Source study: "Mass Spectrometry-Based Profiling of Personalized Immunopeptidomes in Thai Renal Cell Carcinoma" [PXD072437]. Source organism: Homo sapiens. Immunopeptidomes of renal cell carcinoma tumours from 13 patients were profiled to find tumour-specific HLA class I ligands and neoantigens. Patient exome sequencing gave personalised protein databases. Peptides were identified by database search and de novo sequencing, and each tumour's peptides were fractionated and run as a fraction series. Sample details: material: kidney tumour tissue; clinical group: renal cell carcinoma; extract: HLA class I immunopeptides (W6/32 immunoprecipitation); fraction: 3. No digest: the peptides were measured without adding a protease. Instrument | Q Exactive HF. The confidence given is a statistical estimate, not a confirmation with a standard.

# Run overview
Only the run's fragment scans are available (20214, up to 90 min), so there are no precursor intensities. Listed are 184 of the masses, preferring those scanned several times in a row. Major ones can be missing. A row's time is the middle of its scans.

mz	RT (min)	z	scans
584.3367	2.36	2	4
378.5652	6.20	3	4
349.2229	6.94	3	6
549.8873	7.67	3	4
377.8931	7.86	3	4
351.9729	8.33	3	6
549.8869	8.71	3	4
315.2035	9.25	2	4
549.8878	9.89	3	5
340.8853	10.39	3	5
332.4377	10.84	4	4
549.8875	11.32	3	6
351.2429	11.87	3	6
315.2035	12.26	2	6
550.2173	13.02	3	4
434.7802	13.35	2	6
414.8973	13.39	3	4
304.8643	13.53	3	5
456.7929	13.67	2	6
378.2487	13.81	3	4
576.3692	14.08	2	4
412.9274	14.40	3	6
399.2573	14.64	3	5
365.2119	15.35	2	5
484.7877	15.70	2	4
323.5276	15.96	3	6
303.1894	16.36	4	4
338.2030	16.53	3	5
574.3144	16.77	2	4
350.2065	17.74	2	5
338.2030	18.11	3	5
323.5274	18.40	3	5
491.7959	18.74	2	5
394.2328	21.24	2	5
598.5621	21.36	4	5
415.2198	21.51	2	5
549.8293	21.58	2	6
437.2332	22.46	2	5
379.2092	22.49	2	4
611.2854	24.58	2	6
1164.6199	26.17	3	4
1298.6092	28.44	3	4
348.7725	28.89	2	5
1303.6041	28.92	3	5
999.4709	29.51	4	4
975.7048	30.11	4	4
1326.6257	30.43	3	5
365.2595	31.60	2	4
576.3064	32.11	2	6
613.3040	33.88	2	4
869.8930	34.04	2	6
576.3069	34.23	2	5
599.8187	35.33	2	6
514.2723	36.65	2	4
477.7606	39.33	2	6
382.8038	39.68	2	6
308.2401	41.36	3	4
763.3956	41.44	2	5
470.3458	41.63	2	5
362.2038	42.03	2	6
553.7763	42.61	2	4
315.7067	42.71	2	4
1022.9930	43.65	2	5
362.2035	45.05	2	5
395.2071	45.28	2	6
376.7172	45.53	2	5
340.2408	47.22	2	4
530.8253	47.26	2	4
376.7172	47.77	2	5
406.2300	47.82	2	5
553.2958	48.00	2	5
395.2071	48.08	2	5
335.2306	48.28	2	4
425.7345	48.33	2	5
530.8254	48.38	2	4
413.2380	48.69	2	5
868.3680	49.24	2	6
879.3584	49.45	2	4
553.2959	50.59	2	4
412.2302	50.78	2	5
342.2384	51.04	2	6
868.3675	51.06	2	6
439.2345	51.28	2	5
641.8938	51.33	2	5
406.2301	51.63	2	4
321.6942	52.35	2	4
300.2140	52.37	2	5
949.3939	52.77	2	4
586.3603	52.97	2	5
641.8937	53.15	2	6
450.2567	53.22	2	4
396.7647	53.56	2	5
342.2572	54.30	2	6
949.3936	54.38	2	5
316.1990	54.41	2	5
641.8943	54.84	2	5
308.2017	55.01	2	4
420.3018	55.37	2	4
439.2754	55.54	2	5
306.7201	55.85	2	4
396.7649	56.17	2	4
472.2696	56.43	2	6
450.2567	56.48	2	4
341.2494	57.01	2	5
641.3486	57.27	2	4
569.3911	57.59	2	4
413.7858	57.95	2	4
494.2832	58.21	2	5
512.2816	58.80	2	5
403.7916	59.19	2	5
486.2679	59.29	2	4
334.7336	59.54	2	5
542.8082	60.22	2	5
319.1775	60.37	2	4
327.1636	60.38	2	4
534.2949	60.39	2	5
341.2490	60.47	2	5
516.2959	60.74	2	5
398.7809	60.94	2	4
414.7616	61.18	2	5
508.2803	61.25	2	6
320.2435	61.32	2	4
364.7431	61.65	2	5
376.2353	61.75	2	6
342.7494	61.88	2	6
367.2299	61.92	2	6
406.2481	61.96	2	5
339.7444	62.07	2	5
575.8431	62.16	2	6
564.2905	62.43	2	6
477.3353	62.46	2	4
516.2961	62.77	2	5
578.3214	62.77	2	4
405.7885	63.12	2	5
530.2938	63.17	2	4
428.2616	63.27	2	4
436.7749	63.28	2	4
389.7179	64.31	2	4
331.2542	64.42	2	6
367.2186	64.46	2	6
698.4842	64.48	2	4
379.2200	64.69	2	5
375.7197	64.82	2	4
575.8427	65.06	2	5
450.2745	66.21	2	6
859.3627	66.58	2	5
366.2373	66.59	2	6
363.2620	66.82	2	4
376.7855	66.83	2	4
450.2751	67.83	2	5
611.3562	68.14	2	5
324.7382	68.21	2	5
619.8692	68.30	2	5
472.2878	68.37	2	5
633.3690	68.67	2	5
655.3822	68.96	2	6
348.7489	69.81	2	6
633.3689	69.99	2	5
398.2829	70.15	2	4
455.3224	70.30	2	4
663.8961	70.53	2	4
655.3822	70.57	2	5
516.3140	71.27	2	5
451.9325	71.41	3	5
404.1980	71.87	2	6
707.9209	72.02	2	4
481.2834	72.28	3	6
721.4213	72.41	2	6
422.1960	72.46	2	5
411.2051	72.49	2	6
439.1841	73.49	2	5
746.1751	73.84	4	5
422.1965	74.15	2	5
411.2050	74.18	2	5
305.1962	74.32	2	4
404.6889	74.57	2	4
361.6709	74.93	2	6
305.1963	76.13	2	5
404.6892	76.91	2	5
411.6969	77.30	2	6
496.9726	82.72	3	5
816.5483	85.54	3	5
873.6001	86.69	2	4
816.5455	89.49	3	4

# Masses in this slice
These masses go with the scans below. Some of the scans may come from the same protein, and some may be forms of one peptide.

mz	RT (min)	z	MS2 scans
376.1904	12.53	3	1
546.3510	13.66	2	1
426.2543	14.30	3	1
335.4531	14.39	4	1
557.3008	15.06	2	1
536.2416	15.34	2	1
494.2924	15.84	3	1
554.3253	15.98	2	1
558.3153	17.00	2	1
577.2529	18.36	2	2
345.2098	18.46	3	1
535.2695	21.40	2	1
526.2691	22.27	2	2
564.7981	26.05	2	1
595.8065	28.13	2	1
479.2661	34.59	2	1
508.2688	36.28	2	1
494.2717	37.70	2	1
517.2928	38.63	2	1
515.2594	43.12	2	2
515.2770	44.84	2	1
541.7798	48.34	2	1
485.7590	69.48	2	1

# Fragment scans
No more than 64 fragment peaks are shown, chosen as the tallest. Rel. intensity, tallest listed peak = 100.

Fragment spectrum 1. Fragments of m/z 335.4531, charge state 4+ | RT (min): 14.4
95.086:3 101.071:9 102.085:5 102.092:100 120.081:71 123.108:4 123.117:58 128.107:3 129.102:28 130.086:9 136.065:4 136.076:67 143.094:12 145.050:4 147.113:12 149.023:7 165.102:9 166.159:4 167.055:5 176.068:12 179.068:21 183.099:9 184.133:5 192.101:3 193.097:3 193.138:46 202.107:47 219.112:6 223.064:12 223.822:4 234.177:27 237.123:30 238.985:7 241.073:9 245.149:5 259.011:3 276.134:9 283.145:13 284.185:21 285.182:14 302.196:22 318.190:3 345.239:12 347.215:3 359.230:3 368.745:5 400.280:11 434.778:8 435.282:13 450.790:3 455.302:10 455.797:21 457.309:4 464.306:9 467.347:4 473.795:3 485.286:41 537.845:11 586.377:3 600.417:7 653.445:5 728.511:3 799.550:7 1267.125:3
Call: TYFQAKIRALK
Posterior probability: 0.98
Protein: Sulfhydryl oxidase 1 (QSOX1, O00391)
Assigned peaks:
Q immonium 101.07
F immonium 120.08
y1-H2O 129.10
y1-NH3 130.09
Y immonium 136.08
y1 147.11
a2 237.12
y7^2 400.28
y8-NH3^2 455.80
y8^2 464.31
y9^2 537.85
y5 600.42
y6 728.51
y7 799.55

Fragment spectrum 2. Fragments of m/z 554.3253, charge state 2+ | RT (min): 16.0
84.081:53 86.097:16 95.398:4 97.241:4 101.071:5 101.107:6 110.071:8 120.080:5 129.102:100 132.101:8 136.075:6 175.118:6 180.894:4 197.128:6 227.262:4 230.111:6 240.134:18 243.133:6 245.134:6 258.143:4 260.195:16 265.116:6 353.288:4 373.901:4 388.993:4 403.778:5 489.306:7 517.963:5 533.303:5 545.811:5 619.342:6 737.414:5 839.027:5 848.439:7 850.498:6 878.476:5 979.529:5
Call: KETFLTQKL
Posterior probability: 0.99
Protein: Nuclear pore complex protein Nup98-Nup96 (NUP98, P52948)
Assigned peaks:
K-NH3 immonium 84.08
L/I immonium 86.10
Q immonium 101.07
a1 101.11
F immonium 120.08
y1 132.10
b2-H2O 240.13
b2 258.14
y2 260.20
parent-NH3^2 545.81
b5 619.34
b7 848.44
y7 850.50

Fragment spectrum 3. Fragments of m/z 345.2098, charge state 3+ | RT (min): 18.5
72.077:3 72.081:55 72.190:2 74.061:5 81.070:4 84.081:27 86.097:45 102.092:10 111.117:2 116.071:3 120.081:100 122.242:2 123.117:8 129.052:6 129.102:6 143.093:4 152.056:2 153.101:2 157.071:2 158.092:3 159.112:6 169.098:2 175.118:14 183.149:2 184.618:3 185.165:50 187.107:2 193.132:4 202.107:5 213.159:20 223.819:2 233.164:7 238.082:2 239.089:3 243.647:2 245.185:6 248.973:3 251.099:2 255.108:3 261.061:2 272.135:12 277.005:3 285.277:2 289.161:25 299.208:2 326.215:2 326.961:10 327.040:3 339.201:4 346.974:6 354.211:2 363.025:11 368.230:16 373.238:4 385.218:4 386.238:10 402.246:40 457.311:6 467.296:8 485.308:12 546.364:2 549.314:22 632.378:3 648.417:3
Call: KGLSVFLNR
Posterior probability: 0.99
Protein: Transmembrane glycoprotein NMB (GPNMB, Q14956)
Assigned peaks:
V immonium 72.08
K-NH3 immonium 84.08
L/I immonium 86.10
F immonium 120.08
y1-NH3 158.09
internal SV-CO 159.11
b2-NH3 169.10
y1 175.12
b4-H2O^2 184.62
internal SV 187.11
y2-NH3 272.14
y2 289.16
b3 299.21
parent-H2O^3 339.20
b4-H2O 368.23
b7^2 373.24
y3-NH3 385.22
b4 386.24
y3 402.25
a5 457.31
b5-H2O 467.30
b5 485.31
y4 549.31
b6 632.38

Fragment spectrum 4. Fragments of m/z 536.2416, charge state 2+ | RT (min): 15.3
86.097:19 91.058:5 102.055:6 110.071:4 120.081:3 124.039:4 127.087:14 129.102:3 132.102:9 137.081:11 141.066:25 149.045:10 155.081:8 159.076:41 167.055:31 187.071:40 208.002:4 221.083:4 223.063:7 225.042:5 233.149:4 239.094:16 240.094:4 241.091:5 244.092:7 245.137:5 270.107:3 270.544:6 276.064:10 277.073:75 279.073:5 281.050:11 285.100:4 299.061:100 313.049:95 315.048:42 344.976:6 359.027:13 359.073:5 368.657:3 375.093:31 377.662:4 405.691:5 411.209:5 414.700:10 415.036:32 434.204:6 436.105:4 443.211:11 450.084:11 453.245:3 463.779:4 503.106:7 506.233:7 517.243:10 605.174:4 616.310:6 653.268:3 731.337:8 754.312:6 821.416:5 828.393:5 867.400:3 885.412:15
Call: GEGPDVHM[+15.9949]TL
Posterior probability: 0.99
Protein: Neuroblast differentiation-associated protein AHNAK (AHNAK, Q09666)
Assigned peaks:
L/I immonium 86.10
E immonium 102.06
H immonium 110.07
y1 132.10
a2 159.08
b2 187.07
y2 233.15
b3 244.09
internal GPD 270.11
y7-H2O^2 405.69
y8-CH4SO^2 411.21
y7^2 414.70
y8-H2O^2 434.20
y8^2 443.21
y4-CH4SO 453.25
y4 517.24
y5 616.31
y6 731.34
y8-CH4SO 821.42
y7 828.39
y8-H2O 867.40
y8 885.41

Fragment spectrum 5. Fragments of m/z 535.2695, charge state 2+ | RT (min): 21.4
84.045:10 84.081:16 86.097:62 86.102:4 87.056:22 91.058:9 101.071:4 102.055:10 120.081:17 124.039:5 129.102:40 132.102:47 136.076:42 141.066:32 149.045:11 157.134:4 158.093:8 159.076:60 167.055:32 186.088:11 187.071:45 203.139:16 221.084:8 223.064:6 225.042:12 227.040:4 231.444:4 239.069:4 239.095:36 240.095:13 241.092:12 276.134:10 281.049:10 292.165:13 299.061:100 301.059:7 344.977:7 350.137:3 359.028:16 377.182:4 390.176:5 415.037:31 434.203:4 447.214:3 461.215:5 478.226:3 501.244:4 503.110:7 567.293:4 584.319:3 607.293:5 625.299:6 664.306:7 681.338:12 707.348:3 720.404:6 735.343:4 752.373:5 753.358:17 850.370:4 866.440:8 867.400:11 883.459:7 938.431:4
Call: GEYKFQNAL
Posterior probability: 0.99
Protein: Albumin (ALB, P02768)
Assigned peaks:
E-H2O immonium 84.05
K-NH3 immonium 84.08
L/I immonium 86.10
N immonium 87.06
Q immonium 101.07
E immonium 102.06
F immonium 120.08
y1 132.10
Y immonium 136.08
internal NA-CO 158.09
a2 159.08
internal NA 186.09
b2 187.07
y2 203.14
internal FQ 276.13
internal YK 292.17
b3 350.14
b6^2 377.18
internal FQN 390.18
b7^2 434.20
internal FQNA 461.22
b4 478.23
internal YKFQ 567.29
b5-H2O 607.29
b5 625.30
y6 720.40
b6-H2O 735.34
b6 753.36
b7-NH3 850.37
y7-NH3 866.44
b7 867.40
y7 883.46
b8 938.43

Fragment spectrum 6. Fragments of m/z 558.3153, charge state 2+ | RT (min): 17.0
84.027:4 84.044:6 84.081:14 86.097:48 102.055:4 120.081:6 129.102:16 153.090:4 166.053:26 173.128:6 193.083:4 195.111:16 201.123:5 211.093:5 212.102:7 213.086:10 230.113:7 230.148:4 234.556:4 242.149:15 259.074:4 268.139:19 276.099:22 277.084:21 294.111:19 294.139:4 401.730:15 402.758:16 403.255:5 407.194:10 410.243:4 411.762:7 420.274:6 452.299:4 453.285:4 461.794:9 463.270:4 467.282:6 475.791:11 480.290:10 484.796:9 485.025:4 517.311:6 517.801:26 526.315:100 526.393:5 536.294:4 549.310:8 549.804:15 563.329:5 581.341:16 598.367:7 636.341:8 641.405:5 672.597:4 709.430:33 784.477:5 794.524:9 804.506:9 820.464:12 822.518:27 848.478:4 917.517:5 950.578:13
Call: [-17.0265]-QRIVTKLQM[+15.9949]
Posterior probability: 0.99
Protein: Plectin (PLEC, Q15149)
Assigned peaks:
a1 84.04
K-NH3 immonium 84.08
L/I immonium 86.10
y1-CH4SO 102.06
y1 166.05
internal VT-CO 173.13
internal VT 201.12
y2-CH4SO 230.11
internal TK 230.15
internal LQ 242.15
b2 268.14
y2-H2O 276.10
y2-NH3 277.08
y2 294.11
b7-H2O^2 402.76
b7-NH3^2 403.26
y3 407.19
b7^2 411.76
a4 452.30
b4-NH3 463.27
b8-NH3^2 467.28
b8^2 475.79
b4 480.29
parent-CH4SO^2 526.32
parent-H2O^2 549.31
parent-NH3^2 549.80
b5-H2O 563.33
b5 581.34
y5 636.34
b6 709.43
a7 794.52
b7-H2O 804.51
b7 822.52
y7 848.48
b8 950.58

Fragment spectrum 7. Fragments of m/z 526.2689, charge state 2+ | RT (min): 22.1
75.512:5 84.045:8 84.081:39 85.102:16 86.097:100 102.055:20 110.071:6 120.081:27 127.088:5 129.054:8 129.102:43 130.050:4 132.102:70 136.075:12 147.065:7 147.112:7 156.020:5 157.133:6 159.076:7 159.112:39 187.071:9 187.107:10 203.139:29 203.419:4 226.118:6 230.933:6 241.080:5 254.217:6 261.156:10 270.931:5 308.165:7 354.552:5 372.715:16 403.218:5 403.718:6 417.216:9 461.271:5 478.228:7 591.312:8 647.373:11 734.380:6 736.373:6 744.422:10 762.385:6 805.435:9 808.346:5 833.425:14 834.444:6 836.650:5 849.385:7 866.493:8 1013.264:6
Call: GEKYIEEAL
Posterior probability: 0.95
Protein: Antiviral innate immune response effector IFIT1 (IFIT1, P09914) (or a close relative)
Assigned peaks:
E-H2O immonium 84.05
K-NH3 immonium 84.08
L/I immonium 86.10
E immonium 102.06
y1 132.10
Y immonium 136.08
a2 159.08
b2 187.07
y2 203.14
b4 478.23
b5 591.31

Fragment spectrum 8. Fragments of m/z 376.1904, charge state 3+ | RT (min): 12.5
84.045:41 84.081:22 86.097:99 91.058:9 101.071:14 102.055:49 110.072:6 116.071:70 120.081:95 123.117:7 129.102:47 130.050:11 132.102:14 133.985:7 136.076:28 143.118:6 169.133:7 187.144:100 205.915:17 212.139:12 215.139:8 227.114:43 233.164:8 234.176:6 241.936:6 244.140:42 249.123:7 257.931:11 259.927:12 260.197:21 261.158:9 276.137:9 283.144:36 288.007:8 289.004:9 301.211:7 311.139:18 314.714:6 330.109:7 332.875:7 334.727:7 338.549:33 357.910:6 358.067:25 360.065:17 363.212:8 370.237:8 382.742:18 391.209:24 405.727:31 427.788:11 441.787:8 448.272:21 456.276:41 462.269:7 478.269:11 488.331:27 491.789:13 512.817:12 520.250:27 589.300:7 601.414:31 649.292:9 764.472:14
Call: SRFEEAM[+15.9949]KL
Posterior probability: 0.99
Protein: Guided entry of tail-anchored proteins factor CAMLG (CAMLG, P49069)
Assigned peaks:
E-H2O immonium 84.05
K-NH3 immonium 84.08
L/I immonium 86.10
E immonium 102.06
F immonium 120.08
y1 132.10
b2-NH3 227.11
b2 244.14
y2 260.20
a3 363.21
b3 391.21
y4 478.27
b4 520.25
y5-H2O 589.30
b5 649.29

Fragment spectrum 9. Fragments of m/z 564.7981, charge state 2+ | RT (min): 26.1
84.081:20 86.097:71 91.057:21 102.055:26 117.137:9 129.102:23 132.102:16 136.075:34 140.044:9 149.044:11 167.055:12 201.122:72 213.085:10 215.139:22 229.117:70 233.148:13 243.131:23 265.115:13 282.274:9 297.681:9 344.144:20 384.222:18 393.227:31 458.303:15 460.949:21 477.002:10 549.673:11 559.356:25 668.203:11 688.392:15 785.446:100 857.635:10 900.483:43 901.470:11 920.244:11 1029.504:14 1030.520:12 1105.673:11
Call: VEDPETGLRL
Posterior probability: 0.99
Protein: Plectin (PLEC, Q15149)
Assigned peaks:
L/I immonium 86.10
E immonium 102.06
y1 132.10
a2 201.12
internal DP 213.09
b2 229.12
b3 344.14
y7-H2O^2 384.22
y7^2 393.23
y4 458.30
y5 559.36
y6 688.39
y7 785.45
y8 900.48
y9 1029.50

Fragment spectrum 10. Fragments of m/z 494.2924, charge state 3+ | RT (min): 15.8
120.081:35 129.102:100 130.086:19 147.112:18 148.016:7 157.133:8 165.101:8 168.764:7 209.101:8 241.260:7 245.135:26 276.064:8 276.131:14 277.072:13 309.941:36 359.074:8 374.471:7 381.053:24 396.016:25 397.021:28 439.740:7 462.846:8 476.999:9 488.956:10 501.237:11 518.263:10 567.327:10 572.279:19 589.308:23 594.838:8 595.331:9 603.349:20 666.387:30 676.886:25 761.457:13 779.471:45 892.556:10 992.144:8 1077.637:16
Call: KFQNALLVRYTK
Posterior probability: 0.99
Protein: Albumin (ALB, P02768)
Assigned peaks:
F immonium 120.08
y1-H2O 129.10
y1-NH3 130.09
y1 147.11
internal FQ 276.13
b4-NH3 501.24
b4 518.26
y4 567.33
b5-NH3 572.28
b5 589.31
y10-NH3^2 594.84
y10^2 603.35
y5 666.39
y11^2 676.89
y6-H2O 761.46
y6 779.47
y7 892.56
y9 1077.64

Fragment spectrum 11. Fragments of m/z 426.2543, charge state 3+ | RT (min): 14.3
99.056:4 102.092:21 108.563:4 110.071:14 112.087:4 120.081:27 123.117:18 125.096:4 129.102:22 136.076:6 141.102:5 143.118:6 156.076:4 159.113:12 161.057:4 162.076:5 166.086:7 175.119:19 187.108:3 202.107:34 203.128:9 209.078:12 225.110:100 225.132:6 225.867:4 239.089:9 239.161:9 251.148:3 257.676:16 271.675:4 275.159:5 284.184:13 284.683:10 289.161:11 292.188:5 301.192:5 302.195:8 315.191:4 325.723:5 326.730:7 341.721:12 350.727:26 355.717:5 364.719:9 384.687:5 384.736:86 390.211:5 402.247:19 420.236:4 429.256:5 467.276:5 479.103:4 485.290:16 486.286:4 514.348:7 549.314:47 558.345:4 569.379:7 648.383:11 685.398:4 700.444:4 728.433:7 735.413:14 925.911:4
Against scan 3, the neutral mass is about 243.13 Da heavier. Recurring here: that scan's y1, y2, y3 and y4. Moved by the same mass: scan 3's b5 to 728.43 (b7 here).
Call: RSKGLSVFLNR
Posterior probability: 0.99
Protein: Transmembrane glycoprotein NMB (GPNMB, Q14956)
Assigned peaks:
R-NH3 immonium 112.09
F immonium 120.08
y1 175.12
b5^2 271.68
y4^2 275.16
y2 289.16
b6^2 315.19
b7-H2O^2 355.72
b7^2 364.72
y3 402.25
b4 429.26
b9-NH3^2 486.29
y4 549.31
y5 648.38
a7 700.44
b7 728.43
y6 735.41

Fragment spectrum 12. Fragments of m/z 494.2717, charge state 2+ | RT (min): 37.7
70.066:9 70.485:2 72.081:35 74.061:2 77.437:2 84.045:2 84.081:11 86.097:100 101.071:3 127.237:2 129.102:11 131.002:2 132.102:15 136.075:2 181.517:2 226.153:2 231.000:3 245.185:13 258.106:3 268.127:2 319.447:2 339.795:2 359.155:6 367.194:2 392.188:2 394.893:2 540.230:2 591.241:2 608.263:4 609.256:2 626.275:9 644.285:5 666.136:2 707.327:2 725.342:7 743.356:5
Call: QETPTSVLL
Posterior probability: 0.98
Protein: Antiviral innate immune response effector IFIT1 (IFIT1, P09914)
Assigned peaks:
P immonium 70.07
V immonium 72.08
T immonium 74.06
E-H2O immonium 84.05
L/I immonium 86.10
a1 101.07
y1 132.10
y2 245.19
b2 258.11
b3 359.16
b5-NH3 540.23
b6-H2O 626.28
b6 644.29
b7-H2O 725.34
b7 743.36

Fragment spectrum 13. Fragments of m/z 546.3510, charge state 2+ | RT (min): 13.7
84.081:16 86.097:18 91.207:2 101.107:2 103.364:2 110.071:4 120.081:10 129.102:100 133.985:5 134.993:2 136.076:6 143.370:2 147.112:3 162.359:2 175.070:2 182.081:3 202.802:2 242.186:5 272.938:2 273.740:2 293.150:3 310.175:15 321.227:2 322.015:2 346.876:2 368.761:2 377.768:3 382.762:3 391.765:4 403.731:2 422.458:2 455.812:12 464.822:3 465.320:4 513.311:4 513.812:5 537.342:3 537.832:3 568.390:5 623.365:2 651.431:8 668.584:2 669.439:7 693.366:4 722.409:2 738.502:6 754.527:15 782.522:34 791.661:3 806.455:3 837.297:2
Call: KRGILTLKY
Posterior probability: 0.95
Protein: Actin, cytoplasmic 2 (ACTG1, P63261) (or a close relative)
Assigned peaks:
K-NH3 immonium 84.08
L/I immonium 86.10
a1 101.11
Y immonium 136.08
y1 182.08
y2-NH3 293.15
y2 310.18
b7-H2O^2 382.76
b7^2 391.77
b8^2 455.81
parent-H2O^2 537.34
parent-NH3^2 537.83
b5 568.39
b6-H2O 651.43
b6 669.44
a7 754.53
b7 782.52

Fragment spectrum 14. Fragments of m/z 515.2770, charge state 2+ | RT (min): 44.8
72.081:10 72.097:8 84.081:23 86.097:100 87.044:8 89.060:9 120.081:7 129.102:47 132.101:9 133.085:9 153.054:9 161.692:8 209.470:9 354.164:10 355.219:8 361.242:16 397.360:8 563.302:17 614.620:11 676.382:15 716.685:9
Call: [-17.0265]-QELLSDTKL
Posterior probability: 0.99
Protein: ATP-binding cassette sub-family F member 2 (ABCF2, Q9UG63)
Assigned peaks:
K-NH3 immonium 84.08
L/I immonium 86.10
y1 132.10
b3 354.16
y3 361.24
y5 563.30
y6 676.38

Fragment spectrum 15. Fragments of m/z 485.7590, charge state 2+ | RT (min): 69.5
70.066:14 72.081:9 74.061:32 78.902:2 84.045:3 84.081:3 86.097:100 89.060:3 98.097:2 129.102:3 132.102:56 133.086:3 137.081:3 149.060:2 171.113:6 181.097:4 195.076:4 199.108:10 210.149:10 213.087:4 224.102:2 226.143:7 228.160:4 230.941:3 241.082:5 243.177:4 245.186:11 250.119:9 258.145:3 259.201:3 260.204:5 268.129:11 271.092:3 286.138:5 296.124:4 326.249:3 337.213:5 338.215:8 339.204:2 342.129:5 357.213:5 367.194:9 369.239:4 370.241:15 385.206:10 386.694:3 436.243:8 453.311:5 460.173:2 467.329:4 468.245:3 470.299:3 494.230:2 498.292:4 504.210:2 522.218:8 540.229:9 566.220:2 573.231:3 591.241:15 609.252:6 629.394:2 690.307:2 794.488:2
Against scan 12, this peptide measures about 17.03 Da lighter. The peaks in common include scan 12's y1 and y2. Shifted by that mass: that scan's b2 to 241.08, b3 to 342.13.
Call: [-17.0265]-QETPTSVLL
Posterior probability: 0.95
Protein: Antiviral innate immune response effector IFIT1 (IFIT1, P09914)
Assigned peaks:
P immonium 70.07
V immonium 72.08
T immonium 74.06
a1 84.05
L/I immonium 86.10
y1 132.10
internal TP-CO 171.11
internal TP-H2O 181.10
internal TP 199.11
a2 213.09
b2 241.08
y2 245.19
internal PTS-H2O 268.13
internal PTS 286.14
b3 342.13
internal PTSV 385.21
internal PTSVL 498.29
b5-H2O 522.22
b5 540.23
b6-H2O 609.25
y6 629.39

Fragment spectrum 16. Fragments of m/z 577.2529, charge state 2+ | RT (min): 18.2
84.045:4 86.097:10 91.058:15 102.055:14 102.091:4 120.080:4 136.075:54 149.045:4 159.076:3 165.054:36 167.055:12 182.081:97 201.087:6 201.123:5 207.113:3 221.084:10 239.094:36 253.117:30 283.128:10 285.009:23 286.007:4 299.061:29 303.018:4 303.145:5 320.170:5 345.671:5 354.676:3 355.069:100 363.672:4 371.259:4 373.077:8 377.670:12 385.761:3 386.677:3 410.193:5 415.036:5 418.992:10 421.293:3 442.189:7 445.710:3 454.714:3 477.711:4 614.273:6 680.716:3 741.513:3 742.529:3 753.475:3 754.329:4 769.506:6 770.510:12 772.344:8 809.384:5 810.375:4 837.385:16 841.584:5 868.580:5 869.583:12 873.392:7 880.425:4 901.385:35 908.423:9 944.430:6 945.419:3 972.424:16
Call: YRFM[+15.9949]GTEAY
Posterior probability: 0.99
Protein: Amino acid transporter heavy chain SLC3A1 (SLC3A1, Q07837)
Assigned peaks:
E-H2O immonium 84.05
E immonium 102.06
F immonium 120.08
Y immonium 136.08
y1 182.08
y2 253.12
b2-NH3 303.15
b2 320.17
b6-H2O^2 377.67
b6^2 386.68
b7-H2O^2 442.19
b8-H2O^2 477.71
b4 614.27
b6-H2O 754.33
b6 772.34
b7-CH4SO 837.39
a7 873.39
b7 901.39
b8-CH4SO 908.42
a8 944.43
b8 972.42

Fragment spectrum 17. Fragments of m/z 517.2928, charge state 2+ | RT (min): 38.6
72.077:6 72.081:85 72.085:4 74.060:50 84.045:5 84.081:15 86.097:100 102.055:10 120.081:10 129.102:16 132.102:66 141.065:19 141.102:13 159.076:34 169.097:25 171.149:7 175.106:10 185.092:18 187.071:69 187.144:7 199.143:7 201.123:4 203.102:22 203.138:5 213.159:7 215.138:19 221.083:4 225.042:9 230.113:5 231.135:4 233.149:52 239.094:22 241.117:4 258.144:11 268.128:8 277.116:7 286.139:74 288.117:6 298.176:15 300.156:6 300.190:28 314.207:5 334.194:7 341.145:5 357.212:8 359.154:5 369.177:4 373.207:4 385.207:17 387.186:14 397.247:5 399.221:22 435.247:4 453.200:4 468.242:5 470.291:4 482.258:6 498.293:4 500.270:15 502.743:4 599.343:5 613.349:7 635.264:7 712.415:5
Call: GEVVLTTTTL
Posterior probability: 0.99
Protein: Cadherin-related family member 5 (CDHR5, Q9HBB8)
Assigned peaks:
V immonium 72.08
T immonium 74.06
E-H2O immonium 84.05
L/I immonium 86.10
E immonium 102.06
y1 132.10
a2 159.08
internal VV-CO 171.15
internal TT-CO 175.11
internal TT-H2O 185.09
b2 187.07
internal VV 199.14
internal TT 203.10
internal VL 213.16
y2-H2O 215.14
y2 233.15
a3 258.14
b3-H2O 268.13
b3 286.14
internal VLT 314.21
y3 334.19
a4 357.21
b4 385.21
y4 435.25
b5 498.29
b6 599.34

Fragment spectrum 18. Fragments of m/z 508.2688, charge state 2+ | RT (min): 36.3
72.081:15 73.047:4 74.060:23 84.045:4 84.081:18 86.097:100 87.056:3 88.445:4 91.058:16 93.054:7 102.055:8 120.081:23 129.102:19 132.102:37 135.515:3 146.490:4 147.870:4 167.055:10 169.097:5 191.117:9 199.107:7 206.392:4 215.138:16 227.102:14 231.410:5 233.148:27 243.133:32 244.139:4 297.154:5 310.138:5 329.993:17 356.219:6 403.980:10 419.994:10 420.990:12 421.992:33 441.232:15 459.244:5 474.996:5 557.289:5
Call: LEISNPETL
Posterior probability: 0.99
Protein: Disabled homolog 2-interacting protein (DAB2IP, Q5VWQ8)
Assigned peaks:
T immonium 74.06
E-H2O immonium 84.05
L/I immonium 86.10
N immonium 87.06
E immonium 102.06
y1 132.10
internal PE-CO 199.11
a2 215.14
internal PE 227.10
y2 233.15
b2 243.13
b3 356.22
y4-H2O 441.23
y4 459.24
b5 557.29

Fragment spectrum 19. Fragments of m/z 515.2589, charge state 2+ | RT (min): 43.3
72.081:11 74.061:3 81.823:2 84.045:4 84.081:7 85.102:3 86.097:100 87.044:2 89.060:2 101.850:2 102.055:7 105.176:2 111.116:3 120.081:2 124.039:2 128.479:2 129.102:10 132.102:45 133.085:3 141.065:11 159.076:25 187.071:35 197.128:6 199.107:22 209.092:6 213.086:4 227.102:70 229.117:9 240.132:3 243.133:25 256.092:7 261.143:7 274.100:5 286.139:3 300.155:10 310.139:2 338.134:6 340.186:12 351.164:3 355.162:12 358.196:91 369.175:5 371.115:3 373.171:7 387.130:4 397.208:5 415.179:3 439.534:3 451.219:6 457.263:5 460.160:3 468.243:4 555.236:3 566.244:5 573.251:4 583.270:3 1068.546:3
Call: GEIDASVPEL
Posterior probability: 0.99
Protein: Neuroblast differentiation-associated protein AHNAK (AHNAK, Q09666)
Assigned peaks:
V immonium 72.08
E-H2O immonium 84.05
L/I immonium 86.10
E immonium 102.06
y1 132.10
a2 159.08
b2 187.07
internal VP 197.13
internal PE-CO 199.11
internal PE-H2O 209.09
internal PE 227.10
internal ID 229.12
y2-H2O 243.13
internal DAS-H2O 256.09
y2 261.14
internal DAS 274.10
b3 300.16
y3-H2O 340.19
y3 358.20
internal DASV 373.17
b4 415.18
y4 457.26
b6-H2O 555.24
b6 573.25

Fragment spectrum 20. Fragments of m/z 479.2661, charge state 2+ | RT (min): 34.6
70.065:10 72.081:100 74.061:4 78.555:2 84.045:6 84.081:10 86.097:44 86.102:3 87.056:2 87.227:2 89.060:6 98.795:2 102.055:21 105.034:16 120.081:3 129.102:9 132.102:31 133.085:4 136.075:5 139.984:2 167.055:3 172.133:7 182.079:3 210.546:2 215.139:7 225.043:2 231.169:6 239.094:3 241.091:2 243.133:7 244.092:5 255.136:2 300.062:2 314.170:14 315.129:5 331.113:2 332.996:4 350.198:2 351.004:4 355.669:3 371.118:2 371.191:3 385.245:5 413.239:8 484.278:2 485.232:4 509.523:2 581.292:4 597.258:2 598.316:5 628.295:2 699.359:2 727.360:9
Call: IEAVANEVL
Posterior probability: 0.95
Protein: Laminin subunit beta-1 (LAMB1, P07942)
Assigned peaks:
V immonium 72.08
E-H2O immonium 84.05
L/I immonium 86.10
N immonium 87.06
E immonium 102.06
y1 132.10
a2 215.14
y2 231.17
b2 243.13
internal NE 244.09
b3 314.17
internal ANE 315.13
internal EAVA 371.19
a4 385.25
b4 413.24
b5 484.28
b6-NH3 581.29
b6 598.32
b7 727.36

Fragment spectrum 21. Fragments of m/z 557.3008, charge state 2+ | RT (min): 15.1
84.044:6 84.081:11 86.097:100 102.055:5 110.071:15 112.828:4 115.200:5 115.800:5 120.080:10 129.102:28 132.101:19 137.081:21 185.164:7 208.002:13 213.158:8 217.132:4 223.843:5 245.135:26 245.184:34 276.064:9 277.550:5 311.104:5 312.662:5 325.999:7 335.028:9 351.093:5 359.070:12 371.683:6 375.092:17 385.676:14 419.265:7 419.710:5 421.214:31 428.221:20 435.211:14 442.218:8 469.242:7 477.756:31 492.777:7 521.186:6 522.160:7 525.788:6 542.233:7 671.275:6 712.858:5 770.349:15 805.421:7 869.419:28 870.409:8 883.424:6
Call: M[+15.9949]EHKEVVLL
Posterior probability: 0.85
Could also be: GDSPWQVVLL (prob. 0.10)
More than one sequence is compatible with the scan.
Protein: Plasminogen (PLG, P00747) (or a close relative)
Assigned peaks under the best match:
E-H2O immonium 84.04
K-NH3 immonium 84.08
L/I immonium 86.10
E immonium 102.06
H immonium 110.07
y1 132.10
y2 245.18
b6^2 385.68
y7^2 419.27
b7^2 435.21
b4 542.23
b5 671.28
b6 770.35
b7-CH4SO 805.42
b7 869.42

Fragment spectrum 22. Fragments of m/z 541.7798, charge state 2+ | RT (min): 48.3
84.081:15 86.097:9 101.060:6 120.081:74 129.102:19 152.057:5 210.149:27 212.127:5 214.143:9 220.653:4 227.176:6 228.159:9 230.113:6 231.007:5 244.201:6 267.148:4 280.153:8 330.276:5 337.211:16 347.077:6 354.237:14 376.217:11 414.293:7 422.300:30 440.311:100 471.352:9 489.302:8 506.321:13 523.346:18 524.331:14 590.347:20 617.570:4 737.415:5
Call: [-17.0265]-QSFFTITQK
Posterior probability: 0.99
Protein: DNA polymerase epsilon catalytic subunit A (POLE, Q07864)
Assigned peaks:
K-NH3 immonium 84.08
L/I immonium 86.10
F immonium 120.08
y1-H2O 129.10
y3 376.22
y4 489.30
y5 590.35
y6 737.42

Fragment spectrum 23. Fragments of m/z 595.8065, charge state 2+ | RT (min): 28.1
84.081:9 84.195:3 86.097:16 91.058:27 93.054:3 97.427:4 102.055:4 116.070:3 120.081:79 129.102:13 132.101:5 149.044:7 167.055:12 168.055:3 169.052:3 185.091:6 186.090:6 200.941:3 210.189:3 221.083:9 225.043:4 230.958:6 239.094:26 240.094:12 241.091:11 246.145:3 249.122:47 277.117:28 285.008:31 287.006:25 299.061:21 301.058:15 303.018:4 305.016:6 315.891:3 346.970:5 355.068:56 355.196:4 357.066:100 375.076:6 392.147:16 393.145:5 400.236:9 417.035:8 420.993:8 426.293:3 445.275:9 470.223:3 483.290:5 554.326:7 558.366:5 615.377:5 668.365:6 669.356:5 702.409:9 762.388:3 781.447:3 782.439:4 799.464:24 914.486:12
Call: FEDPSGLKANL
Posterior probability: 0.99
Protein: BTB/POZ domain-containing protein KCTD9 (KCTD9, Q7L273)
Assigned peaks:
K-NH3 immonium 84.08
L/I immonium 86.10
E immonium 102.06
F immonium 120.08
y1 132.10
y2 246.15
a2 249.12
b2 277.12
internal PSGL 355.20
b3 392.15
y8^2 400.24
y4 445.28
internal PSGLK 483.29
internal PSGLKA 554.33
y5 558.37
y6 615.38
y7 702.41
y8-H2O 781.45
y8-NH3 782.44
y8 799.46
y9 914.49

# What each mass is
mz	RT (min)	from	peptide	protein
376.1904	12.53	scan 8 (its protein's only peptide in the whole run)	SRFEEAM[+15.9949]KL	CAMLG (rests on one peptide)
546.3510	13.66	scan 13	KRGILTLKY	ACTG1 (or a close relative)
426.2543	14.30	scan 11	RSKGLSVFLNR	GPNMB
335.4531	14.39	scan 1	TYFQAKIRALK	QSOX1
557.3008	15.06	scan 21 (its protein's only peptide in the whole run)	M[+15.9949]EHKEVVLL	PLG (or a close relative) (rests on one peptide)
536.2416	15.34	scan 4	GEGPDVHM[+15.9949]TL	AHNAK
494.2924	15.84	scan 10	KFQNALLVRYTK	ALB
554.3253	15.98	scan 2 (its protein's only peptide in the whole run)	KETFLTQKL	NUP98 (rests on one peptide)
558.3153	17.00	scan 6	[-17.0265]-QRIVTKLQM[+15.9949]	PLEC
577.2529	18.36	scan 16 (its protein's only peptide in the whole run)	YRFM[+15.9949]GTEAY	SLC3A1 (rests on one peptide)
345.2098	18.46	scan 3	KGLSVFLNR	GPNMB
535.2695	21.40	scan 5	GEYKFQNAL	ALB
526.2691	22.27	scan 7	GEKYIEEAL	IFIT1 (or a close relative)
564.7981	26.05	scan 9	VEDPETGLRL	PLEC
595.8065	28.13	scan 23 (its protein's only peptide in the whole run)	FEDPSGLKANL	KCTD9 (rests on one peptide)
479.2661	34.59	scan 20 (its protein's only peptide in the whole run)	IEAVANEVL	LAMB1 (rests on one peptide)
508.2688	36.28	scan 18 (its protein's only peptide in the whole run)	LEISNPETL	DAB2IP (rests on one peptide)
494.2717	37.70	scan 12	QETPTSVLL	IFIT1
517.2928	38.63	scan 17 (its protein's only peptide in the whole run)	GEVVLTTTTL	CDHR5 (rests on one peptide)
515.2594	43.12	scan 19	GEIDASVPEL	AHNAK
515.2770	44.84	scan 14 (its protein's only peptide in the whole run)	[-17.0265]-QELLSDTKL	ABCF2 (rests on one peptide)
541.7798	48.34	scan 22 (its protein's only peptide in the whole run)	[-17.0265]-QSFFTITQK	POLE (rests on one peptide)
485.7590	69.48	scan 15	[-17.0265]-QETPTSVLL	IFIT1

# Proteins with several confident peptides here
- Scans 3 and 11: 2 peptides of Transmembrane glycoprotein NMB (GPNMB, Q14956). These scans cover residues 537-547 of its 572 residues.
- Scans 4 and 19: 2 peptides of Neuroblast differentiation-associated protein AHNAK (AHNAK, Q09666). These scans cover residues 643-652 and 1797-1806 of its 5890 residues.
- Scans 5 and 10: 2 peptides of Albumin (ALB, P02768). These scans cover residues 423-437 of its 609 residues.
- Scans 6 and 9: 2 peptides of Plectin (PLEC, Q15149). These scans cover residues 532-540 and 3668-3677 of its 4684 residues.
- Scans 7, 12 and 15: 2 peptides of Antiviral innate immune response effector IFIT1 (IFIT1, P09914). These scans cover residues 236-244 and 279-287 of its 478 residues. 1 of the peptides could also come from a close relative.